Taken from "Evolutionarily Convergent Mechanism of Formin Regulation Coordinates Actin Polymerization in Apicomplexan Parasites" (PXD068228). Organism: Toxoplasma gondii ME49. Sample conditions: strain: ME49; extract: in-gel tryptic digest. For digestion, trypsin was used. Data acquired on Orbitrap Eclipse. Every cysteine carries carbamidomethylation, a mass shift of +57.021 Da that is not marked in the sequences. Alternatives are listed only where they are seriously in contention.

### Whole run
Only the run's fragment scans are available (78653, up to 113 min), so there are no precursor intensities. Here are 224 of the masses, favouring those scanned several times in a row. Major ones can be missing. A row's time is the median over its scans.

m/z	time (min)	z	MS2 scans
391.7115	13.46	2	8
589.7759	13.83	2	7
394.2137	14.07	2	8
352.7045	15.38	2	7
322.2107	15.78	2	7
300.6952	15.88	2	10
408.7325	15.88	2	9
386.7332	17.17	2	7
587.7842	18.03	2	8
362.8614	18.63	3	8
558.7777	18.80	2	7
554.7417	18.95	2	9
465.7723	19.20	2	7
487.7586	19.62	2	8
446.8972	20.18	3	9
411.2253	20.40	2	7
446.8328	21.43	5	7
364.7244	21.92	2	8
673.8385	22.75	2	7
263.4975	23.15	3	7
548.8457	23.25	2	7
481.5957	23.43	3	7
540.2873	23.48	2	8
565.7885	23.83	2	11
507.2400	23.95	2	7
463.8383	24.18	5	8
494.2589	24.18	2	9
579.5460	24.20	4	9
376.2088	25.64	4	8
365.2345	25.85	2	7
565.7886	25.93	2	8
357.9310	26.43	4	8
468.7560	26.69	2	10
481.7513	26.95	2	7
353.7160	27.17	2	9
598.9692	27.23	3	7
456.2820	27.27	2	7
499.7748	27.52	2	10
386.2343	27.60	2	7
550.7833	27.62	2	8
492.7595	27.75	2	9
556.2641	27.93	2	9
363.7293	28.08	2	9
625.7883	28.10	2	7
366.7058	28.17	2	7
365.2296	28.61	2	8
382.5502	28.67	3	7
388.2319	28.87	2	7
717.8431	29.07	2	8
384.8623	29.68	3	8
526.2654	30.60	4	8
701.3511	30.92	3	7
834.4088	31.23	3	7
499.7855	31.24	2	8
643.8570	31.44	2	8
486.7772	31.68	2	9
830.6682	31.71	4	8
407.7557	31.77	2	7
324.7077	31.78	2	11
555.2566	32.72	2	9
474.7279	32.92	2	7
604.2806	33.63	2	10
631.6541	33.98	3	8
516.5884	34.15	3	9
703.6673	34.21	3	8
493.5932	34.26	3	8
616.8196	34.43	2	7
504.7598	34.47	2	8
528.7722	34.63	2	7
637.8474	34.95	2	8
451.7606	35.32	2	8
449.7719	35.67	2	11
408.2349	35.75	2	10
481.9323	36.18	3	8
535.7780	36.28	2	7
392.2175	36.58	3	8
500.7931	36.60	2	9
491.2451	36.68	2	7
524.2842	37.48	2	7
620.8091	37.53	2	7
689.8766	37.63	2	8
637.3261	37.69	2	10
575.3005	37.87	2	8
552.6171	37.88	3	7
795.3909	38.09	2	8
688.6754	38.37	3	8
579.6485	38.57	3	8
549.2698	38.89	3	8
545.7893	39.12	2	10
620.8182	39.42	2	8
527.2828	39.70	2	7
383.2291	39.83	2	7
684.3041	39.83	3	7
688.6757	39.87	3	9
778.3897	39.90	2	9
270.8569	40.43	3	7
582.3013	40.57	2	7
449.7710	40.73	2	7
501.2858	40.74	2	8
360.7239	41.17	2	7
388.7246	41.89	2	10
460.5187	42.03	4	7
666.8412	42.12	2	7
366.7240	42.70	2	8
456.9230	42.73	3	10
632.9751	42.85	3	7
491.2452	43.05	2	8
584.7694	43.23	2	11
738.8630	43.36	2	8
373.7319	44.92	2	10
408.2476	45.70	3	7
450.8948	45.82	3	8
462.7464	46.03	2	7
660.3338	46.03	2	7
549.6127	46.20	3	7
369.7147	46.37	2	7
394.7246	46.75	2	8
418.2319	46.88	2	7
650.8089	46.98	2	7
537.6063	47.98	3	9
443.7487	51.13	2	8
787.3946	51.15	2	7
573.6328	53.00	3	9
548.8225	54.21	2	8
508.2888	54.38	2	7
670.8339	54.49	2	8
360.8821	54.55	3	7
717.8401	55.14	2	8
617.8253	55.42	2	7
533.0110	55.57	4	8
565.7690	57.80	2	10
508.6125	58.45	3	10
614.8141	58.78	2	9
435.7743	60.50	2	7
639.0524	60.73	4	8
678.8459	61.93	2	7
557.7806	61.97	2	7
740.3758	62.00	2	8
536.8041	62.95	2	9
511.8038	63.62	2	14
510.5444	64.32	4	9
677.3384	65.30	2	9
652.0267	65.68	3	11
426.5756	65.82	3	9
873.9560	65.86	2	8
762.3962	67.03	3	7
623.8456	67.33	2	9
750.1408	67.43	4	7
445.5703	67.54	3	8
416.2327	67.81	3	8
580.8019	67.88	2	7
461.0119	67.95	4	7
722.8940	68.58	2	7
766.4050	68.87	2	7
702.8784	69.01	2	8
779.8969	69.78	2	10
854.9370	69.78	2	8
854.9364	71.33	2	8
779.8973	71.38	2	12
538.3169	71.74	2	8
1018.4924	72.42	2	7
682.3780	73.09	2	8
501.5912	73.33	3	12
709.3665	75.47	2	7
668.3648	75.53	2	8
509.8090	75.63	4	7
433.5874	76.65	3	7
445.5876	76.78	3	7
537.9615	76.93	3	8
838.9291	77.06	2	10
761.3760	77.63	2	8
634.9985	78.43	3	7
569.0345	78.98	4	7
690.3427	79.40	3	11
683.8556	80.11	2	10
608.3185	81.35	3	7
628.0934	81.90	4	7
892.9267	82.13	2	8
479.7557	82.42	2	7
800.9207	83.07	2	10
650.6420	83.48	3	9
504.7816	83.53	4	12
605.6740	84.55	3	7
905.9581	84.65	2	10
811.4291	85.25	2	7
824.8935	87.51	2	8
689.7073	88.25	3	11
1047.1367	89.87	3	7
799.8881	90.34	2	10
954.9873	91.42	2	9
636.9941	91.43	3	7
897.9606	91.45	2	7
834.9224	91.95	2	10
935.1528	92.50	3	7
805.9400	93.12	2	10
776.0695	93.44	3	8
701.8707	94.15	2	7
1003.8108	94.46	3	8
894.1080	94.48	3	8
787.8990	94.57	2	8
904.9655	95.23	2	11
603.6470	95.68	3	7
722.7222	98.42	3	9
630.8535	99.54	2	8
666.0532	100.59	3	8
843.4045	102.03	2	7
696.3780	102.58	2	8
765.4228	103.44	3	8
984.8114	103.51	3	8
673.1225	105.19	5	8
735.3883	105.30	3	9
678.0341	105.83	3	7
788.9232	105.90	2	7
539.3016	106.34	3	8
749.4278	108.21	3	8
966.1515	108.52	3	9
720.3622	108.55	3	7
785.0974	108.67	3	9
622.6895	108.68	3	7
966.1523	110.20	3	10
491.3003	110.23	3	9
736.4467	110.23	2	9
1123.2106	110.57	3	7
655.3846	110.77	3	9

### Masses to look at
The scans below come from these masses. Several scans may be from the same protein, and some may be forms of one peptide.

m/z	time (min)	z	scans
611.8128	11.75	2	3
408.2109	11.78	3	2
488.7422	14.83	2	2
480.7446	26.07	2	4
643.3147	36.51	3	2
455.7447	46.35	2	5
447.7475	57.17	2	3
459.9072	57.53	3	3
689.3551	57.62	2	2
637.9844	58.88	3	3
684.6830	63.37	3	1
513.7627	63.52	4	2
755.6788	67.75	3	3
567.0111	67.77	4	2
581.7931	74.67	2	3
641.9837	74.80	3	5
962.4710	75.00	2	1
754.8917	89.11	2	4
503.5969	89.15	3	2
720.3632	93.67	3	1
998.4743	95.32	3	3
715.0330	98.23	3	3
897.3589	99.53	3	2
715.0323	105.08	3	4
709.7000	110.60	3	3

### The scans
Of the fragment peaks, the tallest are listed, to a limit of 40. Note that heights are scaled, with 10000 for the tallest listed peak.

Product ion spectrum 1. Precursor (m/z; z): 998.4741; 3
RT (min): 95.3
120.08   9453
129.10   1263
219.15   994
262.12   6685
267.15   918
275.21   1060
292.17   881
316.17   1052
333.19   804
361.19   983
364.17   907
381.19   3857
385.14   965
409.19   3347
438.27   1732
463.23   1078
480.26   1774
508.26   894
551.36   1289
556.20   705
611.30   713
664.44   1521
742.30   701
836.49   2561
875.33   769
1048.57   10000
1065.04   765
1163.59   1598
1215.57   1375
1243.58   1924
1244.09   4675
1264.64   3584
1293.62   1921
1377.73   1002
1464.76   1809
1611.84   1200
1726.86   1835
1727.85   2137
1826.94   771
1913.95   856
Match: GGFFVGGDEGSASVDFSITDPDGDIIYKK
Estimated confidence: 0.99
What each peak is: 1048.57 [y9] | 120.08 [imm(F)] | 262.12 [b3] | 1244.09 [y24 2+ M+1] | 381.19 [a4] | 1264.64 [y11] | 409.19 [b4] | 836.49 [y7] | 1243.58 [y24 2+] | 1726.86 [y15] | 1464.76 [y13] | 480.26 [a5] | 438.27 [y3] | 1163.59 [y10] | 664.44 [y5] | 551.36 [y4] | 129.10 [y1-H2O] | 1611.84 [y14] | 275.21 [y2] | 1377.73 [y12] | 361.19 [int(FVGG)] | 385.14 [int(DPDG)] | 508.26 [b5] | 292.17 [int(YK)] | 611.30 [int(PDGDII)]

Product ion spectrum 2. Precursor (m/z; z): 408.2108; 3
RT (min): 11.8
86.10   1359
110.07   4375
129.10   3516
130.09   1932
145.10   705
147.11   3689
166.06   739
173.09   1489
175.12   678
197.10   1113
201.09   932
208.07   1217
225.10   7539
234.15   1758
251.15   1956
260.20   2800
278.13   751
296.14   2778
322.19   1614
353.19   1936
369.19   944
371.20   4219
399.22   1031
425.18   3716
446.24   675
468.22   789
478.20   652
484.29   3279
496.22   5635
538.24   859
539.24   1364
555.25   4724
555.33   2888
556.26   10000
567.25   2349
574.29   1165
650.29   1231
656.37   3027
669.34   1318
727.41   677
Match: SHAEAATALHSK
Estimated confidence: 0.99
What each peak is: 225.10 [b2] | 496.22 [b5] | 110.07 [imm(H)] | 371.20 [y3] | 425.18 [b4] | 147.11 [y1] | 129.10 [y1-H2O] | 484.29 [y4] | 656.37 [y6] | 555.33 [y5] | 296.14 [b3] | 567.25 [b6] | 251.15 [int(LH)] | 353.19 [y3-H2O] | 130.09 [y1-NH3] | 234.15 [y2] | 322.19 [int(ALH)] | 173.09 [int(AT)] | 86.10 [imm(L/I)] | 650.29 [b7-H2O] | 197.10 [a2] | 201.09 [int(AE)] | 468.22 [a5] | 278.13 [b3-H2O] | 145.10 [int(AT-CO)] | 727.41 [y7] | 478.20 [b5-H2O]

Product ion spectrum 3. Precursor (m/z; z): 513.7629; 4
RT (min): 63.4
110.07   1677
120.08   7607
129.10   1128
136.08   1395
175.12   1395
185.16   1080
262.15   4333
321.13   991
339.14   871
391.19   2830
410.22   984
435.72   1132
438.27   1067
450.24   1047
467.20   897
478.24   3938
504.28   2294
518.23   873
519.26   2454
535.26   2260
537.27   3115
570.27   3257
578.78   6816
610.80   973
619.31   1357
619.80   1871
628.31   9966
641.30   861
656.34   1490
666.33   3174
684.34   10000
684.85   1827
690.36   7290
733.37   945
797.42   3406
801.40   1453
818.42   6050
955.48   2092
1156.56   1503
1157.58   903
Match: KGTYSFIVSNHQWLESR
Estimated confidence: 0.99
What each peak is: 684.34 [b6] | 628.31 [y10 2+] | 120.08 [imm(F)] | 690.36 [y5] | 578.78 [y9 2+] | 818.42 [y6] | 262.15 [y2] | 478.24 [y7 2+] | 797.42 [b7] | 570.27 [y9-NH3 2+] | 666.33 [b6-H2O] | 537.27 [b5] | 391.19 [y3] | 519.26 [b5-H2O] | 504.28 [y4] | 535.26 [y8 2+] | 955.48 [y7] | 619.80 [y10-NH3 2+] | 684.85 [y11 2+] | 110.07 [imm(H)] | 1156.56 [y9] | 656.34 [a6] | 801.40 [y6-NH3] | 136.08 [imm(Y)] | 175.12 [y1] | 619.31 [y10-H2O 2+] | 450.24 [b4] | 321.13 [int(SNH-H2O)] | 467.20 [int(SNHQ)] | 339.14 [int(SNH)]

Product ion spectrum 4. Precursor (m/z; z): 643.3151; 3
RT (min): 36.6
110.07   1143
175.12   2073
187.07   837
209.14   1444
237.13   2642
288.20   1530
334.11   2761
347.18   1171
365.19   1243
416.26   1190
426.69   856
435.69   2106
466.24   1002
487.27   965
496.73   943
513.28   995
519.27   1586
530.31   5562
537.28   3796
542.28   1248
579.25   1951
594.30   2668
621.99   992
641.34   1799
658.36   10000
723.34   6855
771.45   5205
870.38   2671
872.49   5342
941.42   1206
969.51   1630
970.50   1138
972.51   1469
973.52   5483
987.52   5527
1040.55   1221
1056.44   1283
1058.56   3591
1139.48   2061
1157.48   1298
Match: HVQTAGEM[Oxidation]ADTLQNQLR
Estimated confidence: 0.99
What each peak is: 658.36 [y5] | 723.34 [b7] | 530.31 [y4] | 987.52 [y8] | 872.49 [y7] | 771.45 [y6] | 537.28 [b5] | 1058.56 [y9] | 334.11 [int(GEM[Oxidation])] | 870.38 [b8] | 594.30 [b6] | 237.13 [b2] | 435.69 [b8 2+] | 175.12 [y1] | 1139.48 [b11-H2O] | 579.25 [b11 2+] | 641.34 [y5-NH3] | 969.51 [y8-H2O] | 519.27 [b5-H2O] | 288.20 [y2] | 209.14 [a2] | 1157.48 [b11] | 1056.44 [b10] | 365.19 [b3] | 1040.55 [y9-H2O] | 941.42 [b9] | 416.26 [y3] | 347.18 [b3-H2O] | 110.07 [imm(H)] | 970.50 [y8-NH3] | 466.24 [b4] | 513.28 [y4-NH3] | 621.99 [prec-CH4SO 3+] | 426.69 [b8-H2O 2+] | 187.07 [int(GE)]

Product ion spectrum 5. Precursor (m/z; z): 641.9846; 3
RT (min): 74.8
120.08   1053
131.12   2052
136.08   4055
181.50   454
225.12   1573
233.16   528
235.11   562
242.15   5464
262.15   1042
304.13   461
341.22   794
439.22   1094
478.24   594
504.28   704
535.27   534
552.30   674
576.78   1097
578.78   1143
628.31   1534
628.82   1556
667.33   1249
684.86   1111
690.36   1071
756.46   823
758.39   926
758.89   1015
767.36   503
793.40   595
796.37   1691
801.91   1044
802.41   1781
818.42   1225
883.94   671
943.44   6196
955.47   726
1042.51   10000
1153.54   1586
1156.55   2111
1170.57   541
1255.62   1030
Relative to scan 3, this peptide measures about 128.09 Da lighter. Shared peaks include that scan's y6, y7, y7 2+, y8 2+, y9, y9 2+, y10 2+ and y11 2+.
Match: GTYSFIVSNHQWLESR
Estimated confidence: 0.99
What each peak is: 136.08 [imm(Y)] | 1156.55 [y9] | 802.41 [y13 2+ M+1] | 628.82 [y10 2+ M+1] | 628.31 [y10 2+] | 818.42 [y6] | 578.78 [y9 2+] | 684.86 [y11 2+] | 690.36 [y5] | 120.08 [imm(F)] | 801.91 [y13 2+] | 262.15 [y2] | 1255.62 [y10] | 758.89 [y12 2+ M+1] | 758.39 [y12 2+] | 955.47 [y7] | 504.28 [y4] | 478.24 [y7 2+] | 535.27 [y8 2+] | 304.13 [b3-H2O]
Further peaks fit a co-eluting peptide: LQVFEDLYEK (2+, m/z 642.33): 242.15 [b2] | 341.22 [b3] | 439.22 [y3] | 552.30 [y4] | 667.33 [y5] | 796.37 [y6] | 943.44 [y7] | 1042.51 [y8] | 1170.57 [y9]

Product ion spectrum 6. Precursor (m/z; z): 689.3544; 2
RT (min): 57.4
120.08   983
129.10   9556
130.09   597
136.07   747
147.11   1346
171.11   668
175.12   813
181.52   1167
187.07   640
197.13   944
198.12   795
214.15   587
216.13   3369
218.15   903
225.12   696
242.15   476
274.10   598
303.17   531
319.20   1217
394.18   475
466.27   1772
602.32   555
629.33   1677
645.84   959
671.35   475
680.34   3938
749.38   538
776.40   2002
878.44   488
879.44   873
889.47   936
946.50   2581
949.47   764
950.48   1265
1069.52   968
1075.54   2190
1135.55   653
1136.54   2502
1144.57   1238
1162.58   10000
Match: SKSEGLFYFTAK
Estimated confidence: 0.99
What each peak is: 1162.58 [y10] | 129.10 [y1-H2O] | 680.34 [prec-H2O 2+] | 216.13 [b2] | 946.50 [y8] | 1075.54 [y9] | 776.40 [y6] | 466.27 [y4] | 629.33 [y5] | 147.11 [y1] | 1144.57 [y10-H2O] | 319.20 [y3] | 120.08 [imm(F)] | 645.84 [y11 2+] | 889.47 [y7] | 218.15 [y2] | 198.12 [b2-H2O] | 136.07 [imm(Y)] | 171.11 [int(GL)] | 187.07 [int(EG)] | 274.10 [int(SEG)] | 130.09 [y1-NH3] | 602.32 [b6] | 749.38 [b7] | 303.17 [b3]

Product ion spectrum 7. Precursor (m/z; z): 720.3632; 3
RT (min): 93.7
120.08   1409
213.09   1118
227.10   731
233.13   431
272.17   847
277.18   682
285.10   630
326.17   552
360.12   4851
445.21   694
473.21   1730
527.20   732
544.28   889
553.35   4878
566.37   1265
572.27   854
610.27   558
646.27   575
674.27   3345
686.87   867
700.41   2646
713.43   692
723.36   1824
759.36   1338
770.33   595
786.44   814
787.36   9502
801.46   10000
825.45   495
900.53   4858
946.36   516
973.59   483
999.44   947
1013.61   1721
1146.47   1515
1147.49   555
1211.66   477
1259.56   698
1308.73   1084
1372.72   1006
Match: HM[Oxidation]QNFIPDM[Oxidation]LVTFPLAPR
Estimated confidence: 0.99
What each peak is: 801.46 [y7] | 787.36 [b6] | 553.35 [y5] | 900.53 [y8] | 360.12 [int(PDM[Oxidation])] | 674.27 [b5] | 700.41 [y6] | 723.36 [b6-CH4SO] | 473.21 [int(IPDM[Oxidation])] | 1013.61 [y9] | 1146.47 [b9] | 120.08 [imm(F)] | 759.36 [a6] | 213.09 [int(PD)] | 1308.73 [y12-CH4SO] | 1372.72 [y12] | 999.44 [b8] | 686.87 [y12 2+] | 572.27 [int(PDM[Oxidation]LV)] | 272.17 [y2] | 527.20 [b4] | 1259.56 [b10] | 277.18 [y5 2+] | 285.10 [b2] | 770.33 [b6-NH3] | 646.27 [a5] | 610.27 [b5-CH4SO]

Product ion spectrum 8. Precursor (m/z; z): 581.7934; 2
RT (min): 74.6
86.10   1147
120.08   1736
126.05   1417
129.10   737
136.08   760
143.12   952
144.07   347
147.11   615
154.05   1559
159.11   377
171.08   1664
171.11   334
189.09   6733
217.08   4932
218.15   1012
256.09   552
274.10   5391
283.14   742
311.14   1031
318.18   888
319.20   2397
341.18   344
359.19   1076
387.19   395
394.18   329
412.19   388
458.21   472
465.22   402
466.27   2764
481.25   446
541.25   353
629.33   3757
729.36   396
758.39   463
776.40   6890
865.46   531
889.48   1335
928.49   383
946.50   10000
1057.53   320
Compared with scan 6, the neutral mass is about 215.12 Da lighter. The peaks in common include that scan's y1, y2, y3, y4, y5, y6, y7 and y8. Shifted by that mass: that scan's b6 to 387.19 (b4 here).
Match: SEGLFYFTAK
Estimated confidence: 0.99
What each peak is: 946.50 [y8] | 776.40 [y6] | 189.09 [a2] | 274.10 [b3] | 217.08 [b2] | 629.33 [y5] | 466.27 [y4] | 319.20 [y3] | 120.08 [imm(F)] | 889.48 [y7] | 86.10 [imm(L/I)] | 359.19 [a4] | 311.14 [int(FY)] | 218.15 [y2] | 143.12 [int(GL-CO)] | 318.18 [int(GLF)] | 136.08 [imm(Y)] | 283.14 [int(FY-CO)] | 129.10 [y1-H2O] | 147.11 [y1] | 256.09 [b3-H2O] | 458.21 [int(FYF)] | 758.39 [y6-H2O] | 481.25 [int(GLFY)] | 387.19 [b4] | 412.19 [int(YFT)] | 928.49 [y8-H2O] | 171.11 [int(GL)] | 394.18 [int(YFT-H2O)] | 1057.53 [y9-H2O]

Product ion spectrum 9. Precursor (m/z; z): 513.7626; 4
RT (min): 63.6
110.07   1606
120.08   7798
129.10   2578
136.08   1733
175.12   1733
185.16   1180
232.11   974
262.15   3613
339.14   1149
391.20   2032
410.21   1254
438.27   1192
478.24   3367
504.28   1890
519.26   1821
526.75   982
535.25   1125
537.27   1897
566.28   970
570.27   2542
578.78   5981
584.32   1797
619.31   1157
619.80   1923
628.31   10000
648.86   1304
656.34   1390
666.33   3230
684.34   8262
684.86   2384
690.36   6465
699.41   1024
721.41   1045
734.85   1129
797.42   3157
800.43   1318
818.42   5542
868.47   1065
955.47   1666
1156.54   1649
The same precursor as scan 3 and at about the same time. The peaks in common include that scan's y5, y6, y7, y7 2+, y9, y9 2+, y10 2+ and y11 2+.
Match: KGTYSFIVSNHQWLESR
Estimated confidence: 0.99
What each peak is: 628.31 [y10 2+] | 684.34 [b6] | 120.08 [imm(F)] | 690.36 [y5] | 578.78 [y9 2+] | 818.42 [y6] | 262.15 [y2] | 478.24 [y7 2+] | 666.33 [b6-H2O] | 797.42 [b7] | 570.27 [y9-NH3 2+] | 684.86 [y11 2+] | 391.20 [y3] | 619.80 [y10-NH3 2+] | 537.27 [b5] | 504.28 [y4] | 519.26 [b5-H2O] | 136.08 [imm(Y)] | 175.12 [y1] | 955.47 [y7] | 1156.54 [y9] | 110.07 [imm(H)] | 656.34 [a6] | 619.31 [y10-H2O 2+] | 339.14 [int(SNH)] | 526.75 [y8-NH3 2+]

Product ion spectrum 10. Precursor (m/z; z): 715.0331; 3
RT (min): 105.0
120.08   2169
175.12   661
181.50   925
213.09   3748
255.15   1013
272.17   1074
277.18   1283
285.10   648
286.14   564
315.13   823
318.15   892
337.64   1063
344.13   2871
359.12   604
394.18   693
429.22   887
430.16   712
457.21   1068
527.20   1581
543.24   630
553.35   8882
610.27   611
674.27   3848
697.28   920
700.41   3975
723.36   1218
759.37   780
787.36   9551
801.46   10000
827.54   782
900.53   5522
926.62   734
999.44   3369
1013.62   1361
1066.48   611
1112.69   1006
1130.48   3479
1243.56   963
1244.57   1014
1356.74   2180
Compared with scan 7, the neutral mass is about 15.99 Da lighter. The peaks in common include scan 7's b8, y2, y5, y5 2+, y6, y7, y8 and y9. Shifted by that mass: that scan's b9 to 1130.48, b10 to 1243.56, y12 to 1356.74.
Match: HM[Oxidation]QNFIPDMLVTFPLAPR
Estimated confidence: 0.99
What each peak is: 801.46 [y7] | 787.36 [b6] | 553.35 [y5] | 900.53 [y8] | 700.41 [y6] | 674.27 [b5] | 213.09 [int(PD)] | 1130.48 [b9] | 999.44 [b8] | 344.13 [int(PDM)] | 1356.74 [y12] | 120.08 [imm(F)] | 527.20 [b4] | 1013.62 [y9] | 277.18 [y5 2+] | 723.36 [b6-CH4SO] | 272.17 [y2] | 457.21 [int(IPDM)] | 337.64 [b5 2+] | 1244.57 [b10 M+1] | 255.15 [y2-NH3] | 1243.56 [b10] | 759.37 [a6] | 394.18 [b6 2+] | 175.12 [y1] | 285.10 [b2] | 1066.48 [b9-CH4SO] | 610.27 [b5-CH4SO]

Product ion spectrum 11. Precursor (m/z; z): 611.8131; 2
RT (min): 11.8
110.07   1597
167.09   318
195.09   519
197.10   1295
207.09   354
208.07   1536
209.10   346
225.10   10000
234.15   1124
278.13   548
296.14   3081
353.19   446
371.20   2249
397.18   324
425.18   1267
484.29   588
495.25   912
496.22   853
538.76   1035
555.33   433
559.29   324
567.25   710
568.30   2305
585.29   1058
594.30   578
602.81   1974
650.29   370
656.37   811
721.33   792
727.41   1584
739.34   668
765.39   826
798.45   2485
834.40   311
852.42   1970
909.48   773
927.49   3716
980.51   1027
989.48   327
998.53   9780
Same neutral mass as scan 2, at another charge and at about the same time. The peaks in common include scan 2's b5, b6, y2, y3, y4, y5, y6 and y7.
Match: SHAEAATALHSK
Estimated confidence: 0.99
What each peak is: 225.10 [b2] | 998.53 [y10] | 927.49 [y9] | 296.14 [b3] | 798.45 [y8] | 568.30 [y11 2+] | 371.20 [y3] | 602.81 [prec-H2O 2+] | 852.42 [b9] | 110.07 [imm(H)] | 727.41 [y7] | 197.10 [a2] | 425.18 [b4] | 234.15 [y2] | 538.76 [b11 2+] | 980.51 [y10-H2O] | 495.25 [b10 2+] | 496.22 [b5] | 656.37 [y6] | 721.33 [b8-H2O] | 909.48 [y9-H2O] | 567.25 [b6] | 739.34 [b8] | 484.29 [y4] | 278.13 [b3-H2O] | 353.19 [y3-H2O] | 555.33 [y5] | 650.29 [b7-H2O] | 207.09 [b2-H2O] | 209.10 [int(HA)] | 989.48 [b10] | 397.18 [a4] | 559.29 [y11-H2O 2+]

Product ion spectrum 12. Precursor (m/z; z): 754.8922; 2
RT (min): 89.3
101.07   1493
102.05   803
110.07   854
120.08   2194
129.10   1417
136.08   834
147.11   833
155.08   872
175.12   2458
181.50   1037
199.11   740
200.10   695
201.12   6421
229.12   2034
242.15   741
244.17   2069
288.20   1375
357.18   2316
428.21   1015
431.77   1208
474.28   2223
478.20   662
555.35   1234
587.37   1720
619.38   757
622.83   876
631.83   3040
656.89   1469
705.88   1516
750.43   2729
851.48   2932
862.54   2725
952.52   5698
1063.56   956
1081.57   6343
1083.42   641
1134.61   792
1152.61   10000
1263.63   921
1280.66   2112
Match: DIQAETTYLWIR
Estimated confidence: 0.99
What each peak is: 1152.61 [y9] | 201.12 [a2] | 1081.57 [y8] | 952.52 [y7] | 631.83 [y10-H2O 2+] | 851.48 [y6] | 750.43 [y5] | 175.12 [y1] | 357.18 [b3] | 474.28 [y3] | 1280.66 [y10] | 229.12 [b2] | 587.37 [y4] | 101.07 [imm(Q)] | 288.20 [y2] | 428.21 [b4] | 1063.56 [y8-H2O] | 1263.63 [y10-NH3] | 136.08 [imm(Y)] | 102.05 [imm(E)] | 242.15 [int(IQ)] | 200.10 [int(QA)]

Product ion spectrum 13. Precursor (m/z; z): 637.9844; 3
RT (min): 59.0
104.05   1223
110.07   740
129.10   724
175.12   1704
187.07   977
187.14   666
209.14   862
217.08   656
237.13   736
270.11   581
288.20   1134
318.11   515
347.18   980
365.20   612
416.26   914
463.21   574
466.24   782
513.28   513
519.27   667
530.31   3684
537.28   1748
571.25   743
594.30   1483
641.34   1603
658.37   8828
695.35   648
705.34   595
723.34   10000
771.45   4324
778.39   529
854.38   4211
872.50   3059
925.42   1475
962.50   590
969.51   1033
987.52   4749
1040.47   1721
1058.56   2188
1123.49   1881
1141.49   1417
Compared with scan 4, this peptide measures about 15.99 Da lighter. Shared peaks include scan 4's y2, y3, y4, y5, y6, y7, y8 and y9. Moved by the same mass, divided by the ion's charge: that scan's b8 to 854.38, b9 to 925.42, b11 to 1141.49, b11 2+ to 571.25.
Match: HVQTAGEMADTLQNQLR
Estimated confidence: 0.99
What each peak is: 723.34 [b7] | 658.37 [y5] | 987.52 [y8] | 771.45 [y6] | 854.38 [b8] | 530.31 [y4] | 872.50 [y7] | 1058.56 [y9] | 1123.49 [b11-H2O] | 537.28 [b5] | 175.12 [y1] | 641.34 [y5-NH3] | 594.30 [b6] | 925.42 [b9] | 1141.49 [b11] | 104.05 [imm(M)] | 288.20 [y2] | 969.51 [y8-H2O] | 347.18 [b3-H2O] | 187.07 [int(GE)] | 416.26 [y3] | 209.14 [a2] | 466.24 [b4] | 571.25 [b11 2+] | 110.07 [imm(H)] | 237.13 [b2] | 519.27 [b5-H2O] | 217.08 [int(DT)] | 695.35 [a7] | 365.20 [b3] | 705.34 [b7-H2O] | 463.21 [b9 2+] | 318.11 [int(GEM)] | 513.28 [y4-NH3]

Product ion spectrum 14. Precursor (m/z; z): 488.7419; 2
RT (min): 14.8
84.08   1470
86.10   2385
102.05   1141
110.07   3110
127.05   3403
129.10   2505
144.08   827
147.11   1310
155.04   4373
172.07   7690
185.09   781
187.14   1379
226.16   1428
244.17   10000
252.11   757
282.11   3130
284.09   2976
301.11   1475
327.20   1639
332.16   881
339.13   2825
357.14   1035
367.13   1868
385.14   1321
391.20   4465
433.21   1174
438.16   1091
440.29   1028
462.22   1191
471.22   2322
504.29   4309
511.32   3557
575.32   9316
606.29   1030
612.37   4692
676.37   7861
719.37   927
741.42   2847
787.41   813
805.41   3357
Match: GNETALM[Oxidation]PK
Estimated confidence: 0.99
What each peak is: 244.17 [y2] | 575.32 [y5] | 676.37 [y6] | 172.07 [b2] | 612.37 [y6-CH4SO] | 391.20 [y3] | 155.04 [b2-NH3] | 504.29 [y4] | 511.32 [y5-CH4SO] | 805.41 [y7] | 284.09 [b3-NH3] | 741.42 [y7-CH4SO] | 129.10 [y1-H2O] | 86.10 [imm(L/I)] | 327.20 [y3-CH4SO] | 301.11 [b3] | 84.08 [imm(K-NH3)] | 226.16 [y2-H2O] | 385.14 [b4-NH3] | 147.11 [y1] | 433.21 [int(TALM[Oxidation])] | 102.05 [imm(E)] | 440.29 [y4-CH4SO] | 332.16 [int(ALM[Oxidation])] | 144.08 [a2] | 787.41 [y7-H2O]

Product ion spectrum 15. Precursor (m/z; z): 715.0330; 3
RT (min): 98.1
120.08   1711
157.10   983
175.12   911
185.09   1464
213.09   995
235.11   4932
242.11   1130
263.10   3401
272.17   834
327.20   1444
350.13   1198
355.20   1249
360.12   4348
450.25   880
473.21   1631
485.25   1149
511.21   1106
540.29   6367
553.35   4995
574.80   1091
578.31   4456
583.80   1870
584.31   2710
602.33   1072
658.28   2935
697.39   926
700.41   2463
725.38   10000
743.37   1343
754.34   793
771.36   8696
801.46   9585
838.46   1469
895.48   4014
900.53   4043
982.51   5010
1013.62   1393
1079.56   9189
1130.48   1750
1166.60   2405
Same precursor as scan 10, but 7 min earlier. A modification may sit on another residue here, which would move the fragments between the two sites. Shared peaks include scan 10's b9, y1, y2, y5, y6, y7, y8 and y9.
Match: HMQNFIPDM[Oxidation]LVTFPLAPR
Estimated confidence: 0.99
What each peak is: 801.46 [y7] | 771.36 [b6] | 553.35 [y5] | 360.12 [int(PDM[Oxidation])] | 900.53 [y8] | 658.28 [b5] | 700.41 [y6] | 1130.48 [b9] | 120.08 [imm(F)] | 473.21 [int(IPDM[Oxidation])] | 1013.62 [y9] | 743.37 [a6] | 511.21 [b4] | 175.12 [y1] | 272.17 [y2] | 754.34 [b6-NH3]

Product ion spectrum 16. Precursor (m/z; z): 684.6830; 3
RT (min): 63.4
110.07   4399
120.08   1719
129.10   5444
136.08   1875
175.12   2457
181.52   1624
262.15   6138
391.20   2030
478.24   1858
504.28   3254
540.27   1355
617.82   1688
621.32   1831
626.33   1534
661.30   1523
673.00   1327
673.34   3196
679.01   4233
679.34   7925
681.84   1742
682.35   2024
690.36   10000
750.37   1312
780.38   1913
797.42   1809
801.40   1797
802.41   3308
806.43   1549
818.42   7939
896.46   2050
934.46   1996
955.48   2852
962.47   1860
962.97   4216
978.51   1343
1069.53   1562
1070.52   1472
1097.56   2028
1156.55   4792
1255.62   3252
Same neutral mass as scan 3, at another charge and at about the same time. Recurring here: scan 3's y2, y3, y4, y5, y6, y7, y7 2+ and y9.
Match: KGTYSFIVSNHQWLESR
Estimated confidence: 0.99
What each peak is: 690.36 [y5] | 818.42 [y6] | 679.34 [prec-NH3 3+ M+1] | 262.15 [y2] | 1156.55 [y9] | 110.07 [imm(H)] | 679.01 [prec-NH3 3+] | 962.97 [y16 2+ M+1] | 504.28 [y4] | 1255.62 [y10] | 673.34 [y5-NH3] | 955.48 [y7] | 175.12 [y1] | 391.20 [y3] | 1097.56 [b10] | 682.35 [b12 2+ M+1] | 136.08 [imm(Y)] | 962.47 [y16 2+] | 478.24 [y7 2+] | 797.42 [b7] | 801.40 [y6-NH3] | 681.84 [b12 2+] | 120.08 [imm(F)] | 617.82 [b11 2+] | 1069.53 [y8]

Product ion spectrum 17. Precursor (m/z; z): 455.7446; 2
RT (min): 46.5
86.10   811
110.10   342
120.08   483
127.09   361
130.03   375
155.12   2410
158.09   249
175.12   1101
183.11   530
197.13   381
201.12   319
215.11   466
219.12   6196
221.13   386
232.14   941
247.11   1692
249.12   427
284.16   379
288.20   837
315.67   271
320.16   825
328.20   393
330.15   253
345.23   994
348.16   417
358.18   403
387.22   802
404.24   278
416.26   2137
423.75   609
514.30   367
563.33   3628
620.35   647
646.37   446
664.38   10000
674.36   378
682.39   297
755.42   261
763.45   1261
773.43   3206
Match: M[Oxidation]VTFAIGR
Estimated confidence: 0.99
What each peak is: 664.38 [y6] | 219.12 [a2] | 563.33 [y5] | 416.26 [y4] | 247.11 [b2] | 763.45 [y7] | 175.12 [y1] | 345.23 [y3] | 232.14 [y2] | 320.16 [a3] | 86.10 [imm(L/I)] | 423.75 [prec-CH4SO 2+] | 183.11 [b2-CH4SO] | 120.08 [imm(F)] | 215.11 [y2-NH3] | 646.37 [y6-H2O] | 249.12 [int(TF)] | 348.16 [b3] | 328.20 [y3-NH3] | 221.13 [int(TF-CO)] | 284.16 [b3-CH4SO] | 201.12 [int(VT)] | 330.15 [b3-H2O] | 158.09 [y1-NH3]

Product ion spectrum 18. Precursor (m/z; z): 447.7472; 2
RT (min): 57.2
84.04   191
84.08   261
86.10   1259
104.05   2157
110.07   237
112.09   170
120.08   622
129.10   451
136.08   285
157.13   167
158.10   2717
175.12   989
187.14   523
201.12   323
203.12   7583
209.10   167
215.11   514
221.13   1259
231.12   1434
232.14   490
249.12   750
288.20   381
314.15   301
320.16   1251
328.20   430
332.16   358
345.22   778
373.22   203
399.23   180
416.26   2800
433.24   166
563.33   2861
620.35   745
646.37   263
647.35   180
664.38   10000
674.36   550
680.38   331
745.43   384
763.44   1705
Against scan 17, the neutral mass is about 15.99 Da lighter. The peaks in common include that scan's y1, y2, y3, y4, y5, y6 and y7. Shifted by that mass: scan 17's b2 to 231.12, b3 to 332.16.
Match: MVTFAIGR
Estimated confidence: 0.99
What each peak is: 664.38 [y6] | 203.12 [a2] | 563.33 [y5] | 416.26 [y4] | 104.05 [imm(M)] | 763.44 [y7] | 231.12 [b2] | 86.10 [imm(L/I)] | 221.13 [int(TF-CO)] | 320.16 [int(TFA)] | 175.12 [y1] | 345.22 [y3] | 249.12 [int(TF)] | 120.08 [imm(F)] | 215.11 [y2-NH3] | 232.14 [y2] | 328.20 [y3-NH3] | 745.43 [y7-H2O] | 332.16 [b3] | 201.12 [int(VT)] | 314.15 [b3-H2O] | 646.37 [y6-H2O] | 373.22 [y7-H2O 2+] | 399.23 [y4-NH3] | 647.35 [y6-NH3] | 112.09 [imm(R-NH3)]

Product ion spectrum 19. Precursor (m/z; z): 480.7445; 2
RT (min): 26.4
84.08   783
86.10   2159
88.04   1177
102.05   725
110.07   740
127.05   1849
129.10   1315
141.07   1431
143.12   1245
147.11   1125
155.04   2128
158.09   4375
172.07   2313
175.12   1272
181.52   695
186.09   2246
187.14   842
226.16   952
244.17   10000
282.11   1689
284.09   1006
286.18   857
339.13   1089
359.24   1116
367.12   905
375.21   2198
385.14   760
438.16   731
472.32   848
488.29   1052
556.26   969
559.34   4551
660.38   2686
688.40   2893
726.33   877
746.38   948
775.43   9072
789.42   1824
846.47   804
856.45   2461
Against scan 14, this peptide measures about 15.99 Da lighter. Recurring here: that scan's b2, y1 and y2. Shifted by that mass: that scan's y3 to 375.21, y4 to 488.29, y6 to 660.38, y7 to 789.42.
Match: GNETALMPK
Estimated confidence: 0.99
What each peak is: 244.17 [y2] | 660.38 [y6] | 172.07 [b2] | 375.21 [y3] | 86.10 [imm(L/I)] | 155.04 [b2-NH3] | 789.42 [y7] | 129.10 [y1-H2O] | 147.11 [y1] | 488.29 [y4] | 284.09 [b3-NH3] | 226.16 [y2-H2O] | 286.18 [int(TAL)] | 84.08 [imm(K-NH3)] | 385.14 [b4-NH3] | 102.05 [imm(E)]

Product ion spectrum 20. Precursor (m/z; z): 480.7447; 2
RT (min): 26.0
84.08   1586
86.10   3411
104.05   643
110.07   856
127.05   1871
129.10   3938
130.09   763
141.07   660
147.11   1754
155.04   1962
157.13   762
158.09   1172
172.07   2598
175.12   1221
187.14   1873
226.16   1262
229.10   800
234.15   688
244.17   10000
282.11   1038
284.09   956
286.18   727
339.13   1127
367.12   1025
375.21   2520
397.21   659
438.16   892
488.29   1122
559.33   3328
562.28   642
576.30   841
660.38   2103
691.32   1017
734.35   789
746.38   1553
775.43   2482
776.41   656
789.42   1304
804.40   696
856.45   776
Same precursor as scan 19 and at about the same time. Recurring here: scan 19's b2, y1, y2, y3, y4, y6 and y7.
Match: GNETALMPK
Estimated confidence: 0.99
What each peak is: 244.17 [y2] | 129.10 [y1-H2O] | 86.10 [imm(L/I)] | 559.33 [y5] | 172.07 [b2] | 375.21 [y3] | 660.38 [y6] | 155.04 [b2-NH3] | 147.11 [y1] | 84.08 [imm(K-NH3)] | 789.42 [y7] | 226.16 [y2-H2O] | 488.29 [y4] | 284.09 [b3-NH3] | 229.10 [int(MP)] | 130.09 [y1-NH3] | 286.18 [int(TAL)] | 104.05 [imm(M)]

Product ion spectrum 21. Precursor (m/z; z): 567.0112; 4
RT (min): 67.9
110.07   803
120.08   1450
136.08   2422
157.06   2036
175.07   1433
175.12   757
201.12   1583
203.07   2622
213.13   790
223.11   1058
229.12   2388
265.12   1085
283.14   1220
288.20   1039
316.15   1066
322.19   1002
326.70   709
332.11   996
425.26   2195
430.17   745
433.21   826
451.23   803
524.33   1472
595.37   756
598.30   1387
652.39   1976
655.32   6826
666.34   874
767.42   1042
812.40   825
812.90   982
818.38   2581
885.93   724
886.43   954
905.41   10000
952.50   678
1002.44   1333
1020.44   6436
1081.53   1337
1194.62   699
Match: SDEYFYEHIEANDGAVHLR
Estimated confidence: 0.99
What each peak is: 203.07 [b2] | 136.08 [imm(Y)] | 425.26 [y3] | 652.39 [y6] | 524.33 [y4] | 120.08 [imm(F)] | 175.07 [a2] | 1081.53 [y10] | 767.42 [y7] | 288.20 [y2] | 332.11 [b3] | 812.90 [y14 2+ M+1] | 886.43 [y15 2+ M+1] | 666.34 [y12 2+] | 812.40 [y14 2+] | 110.07 [imm(H)] | 213.13 [y3 2+] | 175.12 [y1] | 595.37 [y5] | 430.17 [int(YEH)] | 885.93 [y15 2+] | 326.70 [y6 2+] | 1194.62 [y11] | 952.50 [y9]
Further peaks fit a co-eluting peptide: IDSYGFEFR (2+, m/z 567.27): 229.12 [b2] | 316.15 [b3] | 322.19 [y2] | 451.23 [y3] | 655.32 [y5] | 818.38 [y6] | 905.41 [y7] | 1020.44 [y8]

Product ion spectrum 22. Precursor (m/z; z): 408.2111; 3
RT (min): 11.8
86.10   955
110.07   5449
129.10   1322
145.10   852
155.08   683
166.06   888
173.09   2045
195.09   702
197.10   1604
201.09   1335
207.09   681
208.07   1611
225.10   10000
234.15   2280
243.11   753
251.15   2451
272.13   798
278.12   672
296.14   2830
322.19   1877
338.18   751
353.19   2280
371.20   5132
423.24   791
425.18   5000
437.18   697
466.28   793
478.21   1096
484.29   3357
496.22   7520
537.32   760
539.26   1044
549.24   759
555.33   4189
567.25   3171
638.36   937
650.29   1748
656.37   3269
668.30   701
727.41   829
The same neutral mass as scan 11, in a different charge state and at about the same time. Recurring here: that scan's b5, b6, y2, y3, y4, y5, y6 and y7.
Match: SHAEAATALHSK
Estimated confidence: 0.99
What each peak is: 225.10 [b2] | 496.22 [b5] | 110.07 [imm(H)] | 371.20 [y3] | 425.18 [b4] | 555.33 [y5] | 484.29 [y4] | 656.37 [y6] | 567.25 [b6] | 296.14 [b3] | 251.15 [int(LH)] | 234.15 [y2] | 353.19 [y3-H2O] | 173.09 [int(AT)] | 322.19 [int(ALH)] | 650.29 [b7-H2O] | 197.10 [a2] | 201.09 [int(AE)] | 129.10 [y1-H2O] | 478.21 [b5-H2O] | 539.26 [a6] | 86.10 [imm(L/I)] | 638.36 [y6-H2O] | 145.10 [int(AT-CO)] | 727.41 [y7] | 272.13 [int(AEA)] | 466.28 [y4-H2O] | 423.24 [int(TALH)] | 537.32 [y5-H2O] | 549.24 [b6-H2O] | 338.18 [int(LHS)] | 668.30 [b7] | 155.08 [int(AT-H2O)] | 207.09 [b2-H2O] | 278.12 [b3-H2O]

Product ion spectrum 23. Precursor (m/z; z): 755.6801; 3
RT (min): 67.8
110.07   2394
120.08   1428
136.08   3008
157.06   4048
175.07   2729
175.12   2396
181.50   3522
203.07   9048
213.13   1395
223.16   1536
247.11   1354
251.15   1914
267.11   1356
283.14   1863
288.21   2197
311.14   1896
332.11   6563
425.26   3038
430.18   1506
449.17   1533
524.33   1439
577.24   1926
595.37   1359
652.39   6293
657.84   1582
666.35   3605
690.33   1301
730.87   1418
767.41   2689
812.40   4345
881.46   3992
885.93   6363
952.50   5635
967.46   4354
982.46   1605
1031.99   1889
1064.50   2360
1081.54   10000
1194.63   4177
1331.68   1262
Same neutral mass as scan 21, in a different charge state and at about the same time. The peaks in common include scan 21's y6, y7, y9, y10, y11, y12 2+, y14 2+ and y15 2+.
Match: SDEYFYEHIEANDGAVHLR
Estimated confidence: 0.99
What each peak is: 1081.54 [y10] | 203.07 [b2] | 332.11 [b3] | 885.93 [y15 2+] | 652.39 [y6] | 952.50 [y9] | 967.46 [y16 2+] | 812.40 [y14 2+] | 1194.63 [y11] | 881.46 [y8] | 666.35 [y12 2+] | 425.26 [y3] | 136.08 [imm(Y)] | 175.07 [a2] | 767.41 [y7] | 175.12 [y1] | 110.07 [imm(H)] | 1064.50 [y10-NH3] | 288.21 [y2] | 577.24 [int(FYEH)] | 251.15 [int(HI)] | 311.14 [int(YF)] | 1031.99 [y17 2+] | 283.14 [int(YF-CO)] | 657.84 [y12-NH3 2+] | 223.16 [int(HI-CO)] | 430.18 [int(YEH)] | 524.33 [y4] | 120.08 [imm(F)] | 730.87 [y13 2+] | 213.13 [y3 2+] | 595.37 [y5] | 267.11 [int(EH)] | 1331.68 [y12]

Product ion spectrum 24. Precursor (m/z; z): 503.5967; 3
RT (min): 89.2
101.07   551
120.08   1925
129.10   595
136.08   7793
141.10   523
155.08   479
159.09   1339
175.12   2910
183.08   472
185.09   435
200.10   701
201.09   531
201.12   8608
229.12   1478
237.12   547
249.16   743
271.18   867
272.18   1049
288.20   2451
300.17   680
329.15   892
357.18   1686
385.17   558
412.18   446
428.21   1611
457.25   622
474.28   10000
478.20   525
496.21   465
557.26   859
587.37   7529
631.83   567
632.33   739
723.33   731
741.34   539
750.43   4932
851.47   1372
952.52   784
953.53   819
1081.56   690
Same neutral mass as scan 12, in a different charge state and at about the same time. The peaks in common include scan 12's y1, y2, y3, y4, y5, y6, y7 and y8.
Match: DIQAETTYLWIR
Estimated confidence: 0.99
What each peak is: 474.28 [y3] | 201.12 [a2] | 136.08 [imm(Y)] | 587.37 [y4] | 750.43 [y5] | 175.12 [y1] | 288.20 [y2] | 357.18 [b3] | 428.21 [b4] | 229.12 [b2] | 851.47 [y6] | 159.09 [imm(W)] | 272.18 [int(LW-CO)] | 329.15 [int(QAE)] | 271.18 [y2-NH3] | 557.26 [b5] | 953.53 [y7 M+1] | 952.52 [y7] | 632.33 [y10-H2O 2+ M+1] | 200.10 [int(QA)] | 1081.56 [y8] | 300.17 [int(LW)] | 457.25 [y3-NH3] | 631.83 [y10-H2O 2+] | 101.07 [imm(Q)] | 741.34 [b7-H2O] | 201.09 [int(AE)] | 183.08 [int(AE-H2O)]

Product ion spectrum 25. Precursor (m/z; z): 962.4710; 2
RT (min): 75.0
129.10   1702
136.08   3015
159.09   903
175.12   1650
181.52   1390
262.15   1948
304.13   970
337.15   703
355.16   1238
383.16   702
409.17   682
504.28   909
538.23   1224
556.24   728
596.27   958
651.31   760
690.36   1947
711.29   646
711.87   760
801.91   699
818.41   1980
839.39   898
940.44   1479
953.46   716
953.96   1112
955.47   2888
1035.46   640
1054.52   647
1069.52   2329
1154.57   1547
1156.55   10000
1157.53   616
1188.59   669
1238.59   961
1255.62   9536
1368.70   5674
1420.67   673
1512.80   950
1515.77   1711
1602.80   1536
The same neutral mass as scan 5, in a different charge state and at about the same time. Recurring here: that scan's y2, y4, y5, y6, y7, y9, y10 and y13 2+.
Match: GTYSFIVSNHQWLESR
Estimated confidence: 0.99
What each peak is: 1156.55 [y9] | 1255.62 [y10] | 1368.70 [y11] | 136.08 [imm(Y)] | 955.47 [y7] | 1069.52 [y8] | 818.41 [y6] | 262.15 [y2] | 690.36 [y5] | 1515.77 [y12] | 175.12 [y1] | 1602.80 [y13] | 538.23 [b5-H2O] | 953.96 [prec-NH3 2+] | 304.13 [b3-H2O] | 1238.59 [y10-NH3] | 504.28 [y4] | 159.09 [imm(W)] | 651.31 [b6-H2O] | 556.24 [b5] | 953.46 [prec-H2O 2+] | 801.91 [y13 2+] | 409.17 [b4] | 1420.67 [b12]

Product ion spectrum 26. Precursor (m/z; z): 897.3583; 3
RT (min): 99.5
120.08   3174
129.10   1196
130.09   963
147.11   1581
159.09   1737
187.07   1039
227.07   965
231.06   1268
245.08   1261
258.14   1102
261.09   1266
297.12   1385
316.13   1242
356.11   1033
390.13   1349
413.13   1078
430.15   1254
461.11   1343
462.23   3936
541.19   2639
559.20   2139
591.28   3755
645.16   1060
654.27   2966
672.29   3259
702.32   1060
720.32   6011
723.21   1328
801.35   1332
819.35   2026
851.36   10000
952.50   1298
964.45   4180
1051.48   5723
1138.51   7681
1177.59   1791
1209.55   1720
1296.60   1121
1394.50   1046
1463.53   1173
Match: EDEGQLFDDDDDSASSLMEEWEK
Estimated confidence: 0.99
What each peak is: 851.36 [y6] | 1138.51 [y9] | 720.32 [y5] | 1051.48 [y8] | 964.45 [y7] | 462.23 [y3] | 591.28 [y4] | 672.29 [b6] | 120.08 [imm(F)] | 654.27 [b6-H2O] | 541.19 [b5-H2O] | 559.20 [b5] | 819.35 [b7] | 159.09 [imm(W)] | 1209.55 [y10] | 147.11 [y1] | 390.13 [int(MEE)] | 461.11 [int(DDDD)] | 801.35 [b7-H2O] | 231.06 [int(DD)] | 261.09 [int(ME)] | 245.08 [b2] | 430.15 [int(DEGQ)] | 316.13 [int(EW)] | 129.10 [y1-H2O] | 1296.60 [y11] | 258.14 [y2-H2O] | 413.13 [b4-H2O] | 702.32 [y5-H2O] | 1394.50 [b12] | 187.07 [int(EG)] | 356.11 [b3-H2O] | 227.07 [b2-H2O] | 130.09 [y1-NH3]

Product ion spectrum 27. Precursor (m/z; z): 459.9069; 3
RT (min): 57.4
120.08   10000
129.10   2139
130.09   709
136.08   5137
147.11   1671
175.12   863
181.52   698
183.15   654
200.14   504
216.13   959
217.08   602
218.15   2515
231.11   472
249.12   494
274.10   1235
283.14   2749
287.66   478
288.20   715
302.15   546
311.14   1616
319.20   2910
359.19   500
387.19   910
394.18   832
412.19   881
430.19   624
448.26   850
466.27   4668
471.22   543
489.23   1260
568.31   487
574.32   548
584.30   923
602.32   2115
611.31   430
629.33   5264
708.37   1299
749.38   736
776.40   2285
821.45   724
The same neutral mass as scan 6, in a different charge state and at about the same time. Shared peaks include scan 6's b6, b7, y1, y2, y3, y4, y5 and y6.
Match: SKSEGLFYFTAK
Estimated confidence: 0.99
What each peak is: 120.08 [imm(F)] | 629.33 [y5] | 136.08 [imm(Y)] | 466.27 [y4] | 319.20 [y3] | 283.14 [int(FY-CO)] | 218.15 [y2] | 776.40 [y6] | 129.10 [y1-H2O] | 602.32 [b6] | 147.11 [y1] | 311.14 [int(FY)] | 489.23 [b5] | 274.10 [int(SEG)] | 216.13 [b2] | 584.30 [b6-H2O] | 387.19 [int(SEGL)] | 412.19 [int(YFT)] | 448.26 [y4-H2O] | 394.18 [int(YFT-H2O)] | 749.38 [b7] | 130.09 [y1-NH3] | 217.08 [int(SE)] | 574.32 [a6] | 471.22 [b5-H2O] | 200.14 [y2-H2O] | 249.12 [int(FT)] | 231.11 [int(FT-H2O)] | 611.31 [y5-H2O]

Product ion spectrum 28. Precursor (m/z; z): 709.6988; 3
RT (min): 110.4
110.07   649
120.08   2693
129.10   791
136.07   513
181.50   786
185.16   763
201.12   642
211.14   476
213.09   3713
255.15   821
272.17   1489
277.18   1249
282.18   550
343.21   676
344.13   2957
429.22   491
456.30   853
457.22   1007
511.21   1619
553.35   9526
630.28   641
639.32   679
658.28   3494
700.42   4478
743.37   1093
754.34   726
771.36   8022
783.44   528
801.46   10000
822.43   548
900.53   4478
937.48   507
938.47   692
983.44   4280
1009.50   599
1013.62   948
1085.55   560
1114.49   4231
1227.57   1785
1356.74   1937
Against scan 15, this peptide measures about 16.00 Da lighter. Recurring here: that scan's b5, b6, y2, y5, y6, y7, y8 and y9. Shifted by that mass: scan 15's b9 to 1114.49.
Match: HMQNFIPDMLVTFPLAPR
Estimated confidence: 0.99
What each peak is: 801.46 [y7] | 553.35 [y5] | 771.36 [b6] | 700.42 [y6] | 900.53 [y8] | 983.44 [b8] | 1114.49 [b9] | 213.09 [int(PD)] | 658.28 [b5] | 344.13 [int(PDM)] | 120.08 [imm(F)] | 1356.74 [y12] | 1227.57 [b10] | 511.21 [b4] | 272.17 [y2] | 277.18 [y5 2+] | 743.37 [a6] | 457.22 [int(IPDM)] | 1013.62 [y9] | 456.30 [y4] | 255.15 [y2-NH3] | 754.34 [b6-NH3] | 343.21 [y3] | 110.07 [imm(H)] | 201.12 [int(VT)] | 630.28 [a5] | 282.18 [int(PLA)] | 211.14 [int(IP)]

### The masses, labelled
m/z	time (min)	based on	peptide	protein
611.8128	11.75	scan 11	SHAEAATALHSK	Emp24/gp25L/p24 family protein (A0A125YIQ0)
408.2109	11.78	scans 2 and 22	SHAEAATALHSK	Emp24/gp25L/p24 family protein (A0A125YIQ0)
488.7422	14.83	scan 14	GNETALM[Oxidation]PK	Emp24/gp25L/p24 family protein (A0A125YIQ0)
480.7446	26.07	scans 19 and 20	GNETALMPK	Emp24/gp25L/p24 family protein (A0A125YIQ0)
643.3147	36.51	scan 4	HVQTAGEM[Oxidation]ADTLQNQLR	Emp24/gp25L/p24 family protein (A0A125YIQ0)
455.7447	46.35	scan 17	M[Oxidation]VTFAIGR	Emp24/gp25L/p24 family protein (A0A125YIQ0)
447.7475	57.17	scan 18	MVTFAIGR	Emp24/gp25L/p24 family protein (A0A125YIQ0)
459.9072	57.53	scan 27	SKSEGLFYFTAK	Emp24/gp25L/p24 family protein (A0A125YIQ0)
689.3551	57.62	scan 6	SKSEGLFYFTAK	Emp24/gp25L/p24 family protein (A0A125YIQ0)
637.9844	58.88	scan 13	HVQTAGEMADTLQNQLR	Emp24/gp25L/p24 family protein (A0A125YIQ0)
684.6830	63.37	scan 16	KGTYSFIVSNHQWLESR	Emp24/gp25L/p24 family protein (A0A125YIQ0)
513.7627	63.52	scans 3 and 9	KGTYSFIVSNHQWLESR	Emp24/gp25L/p24 family protein (A0A125YIQ0)
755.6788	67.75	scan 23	SDEYFYEHIEANDGAVHLR	Emp24/gp25L/p24 family protein (A0A125YIQ0)
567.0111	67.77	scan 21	SDEYFYEHIEANDGAVHLR	Emp24/gp25L/p24 family protein (A0A125YIQ0)
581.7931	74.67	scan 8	SEGLFYFTAK	Emp24/gp25L/p24 family protein (A0A125YIQ0)
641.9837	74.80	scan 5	GTYSFIVSNHQWLESR	Emp24/gp25L/p24 family protein (A0A125YIQ0)
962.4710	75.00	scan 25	GTYSFIVSNHQWLESR	Emp24/gp25L/p24 family protein (A0A125YIQ0)
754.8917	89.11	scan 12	DIQAETTYLWIR	Emp24/gp25L/p24 family protein (A0A125YIQ0)
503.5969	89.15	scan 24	DIQAETTYLWIR	Emp24/gp25L/p24 family protein (A0A125YIQ0)
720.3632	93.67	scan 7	HM[Oxidation]QNFIPDM[Oxidation]LVTFPLAPR	Emp24/gp25L/p24 family protein (A0A125YIQ0)
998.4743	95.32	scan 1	GGFFVGGDEGSASVDFSITDPDGDIIYKK	Emp24/gp25L/p24 family protein (A0A125YIQ0)
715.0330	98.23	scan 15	HMQNFIPDM[Oxidation]LVTFPLAPR	Emp24/gp25L/p24 family protein (A0A125YIQ0)
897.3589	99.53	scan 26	EDEGQLFDDDDDSASSLMEEWEK	Emp24/gp25L/p24 family protein (A0A125YIQ0)
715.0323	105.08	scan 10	HM[Oxidation]QNFIPDMLVTFPLAPR	Emp24/gp25L/p24 family protein (A0A125YIQ0)
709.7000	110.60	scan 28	HMQNFIPDMLVTFPLAPR	Emp24/gp25L/p24 family protein (A0A125YIQ0)

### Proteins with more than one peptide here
- Scans 1, 2, 3, 4, 5, 6, 7, 8, 9, 10, 11, 12, 13, 14, 15, 16, 17, 18, 19, 20, 21, 22, 23, 24, 25, 26, 27 and 28: 13 peptides of Emp24/gp25L/p24 family protein (TGME49_310750, A0A125YIQ0). These scans cover residues 390-490, 492-554 and 557-568 of its 601 residues.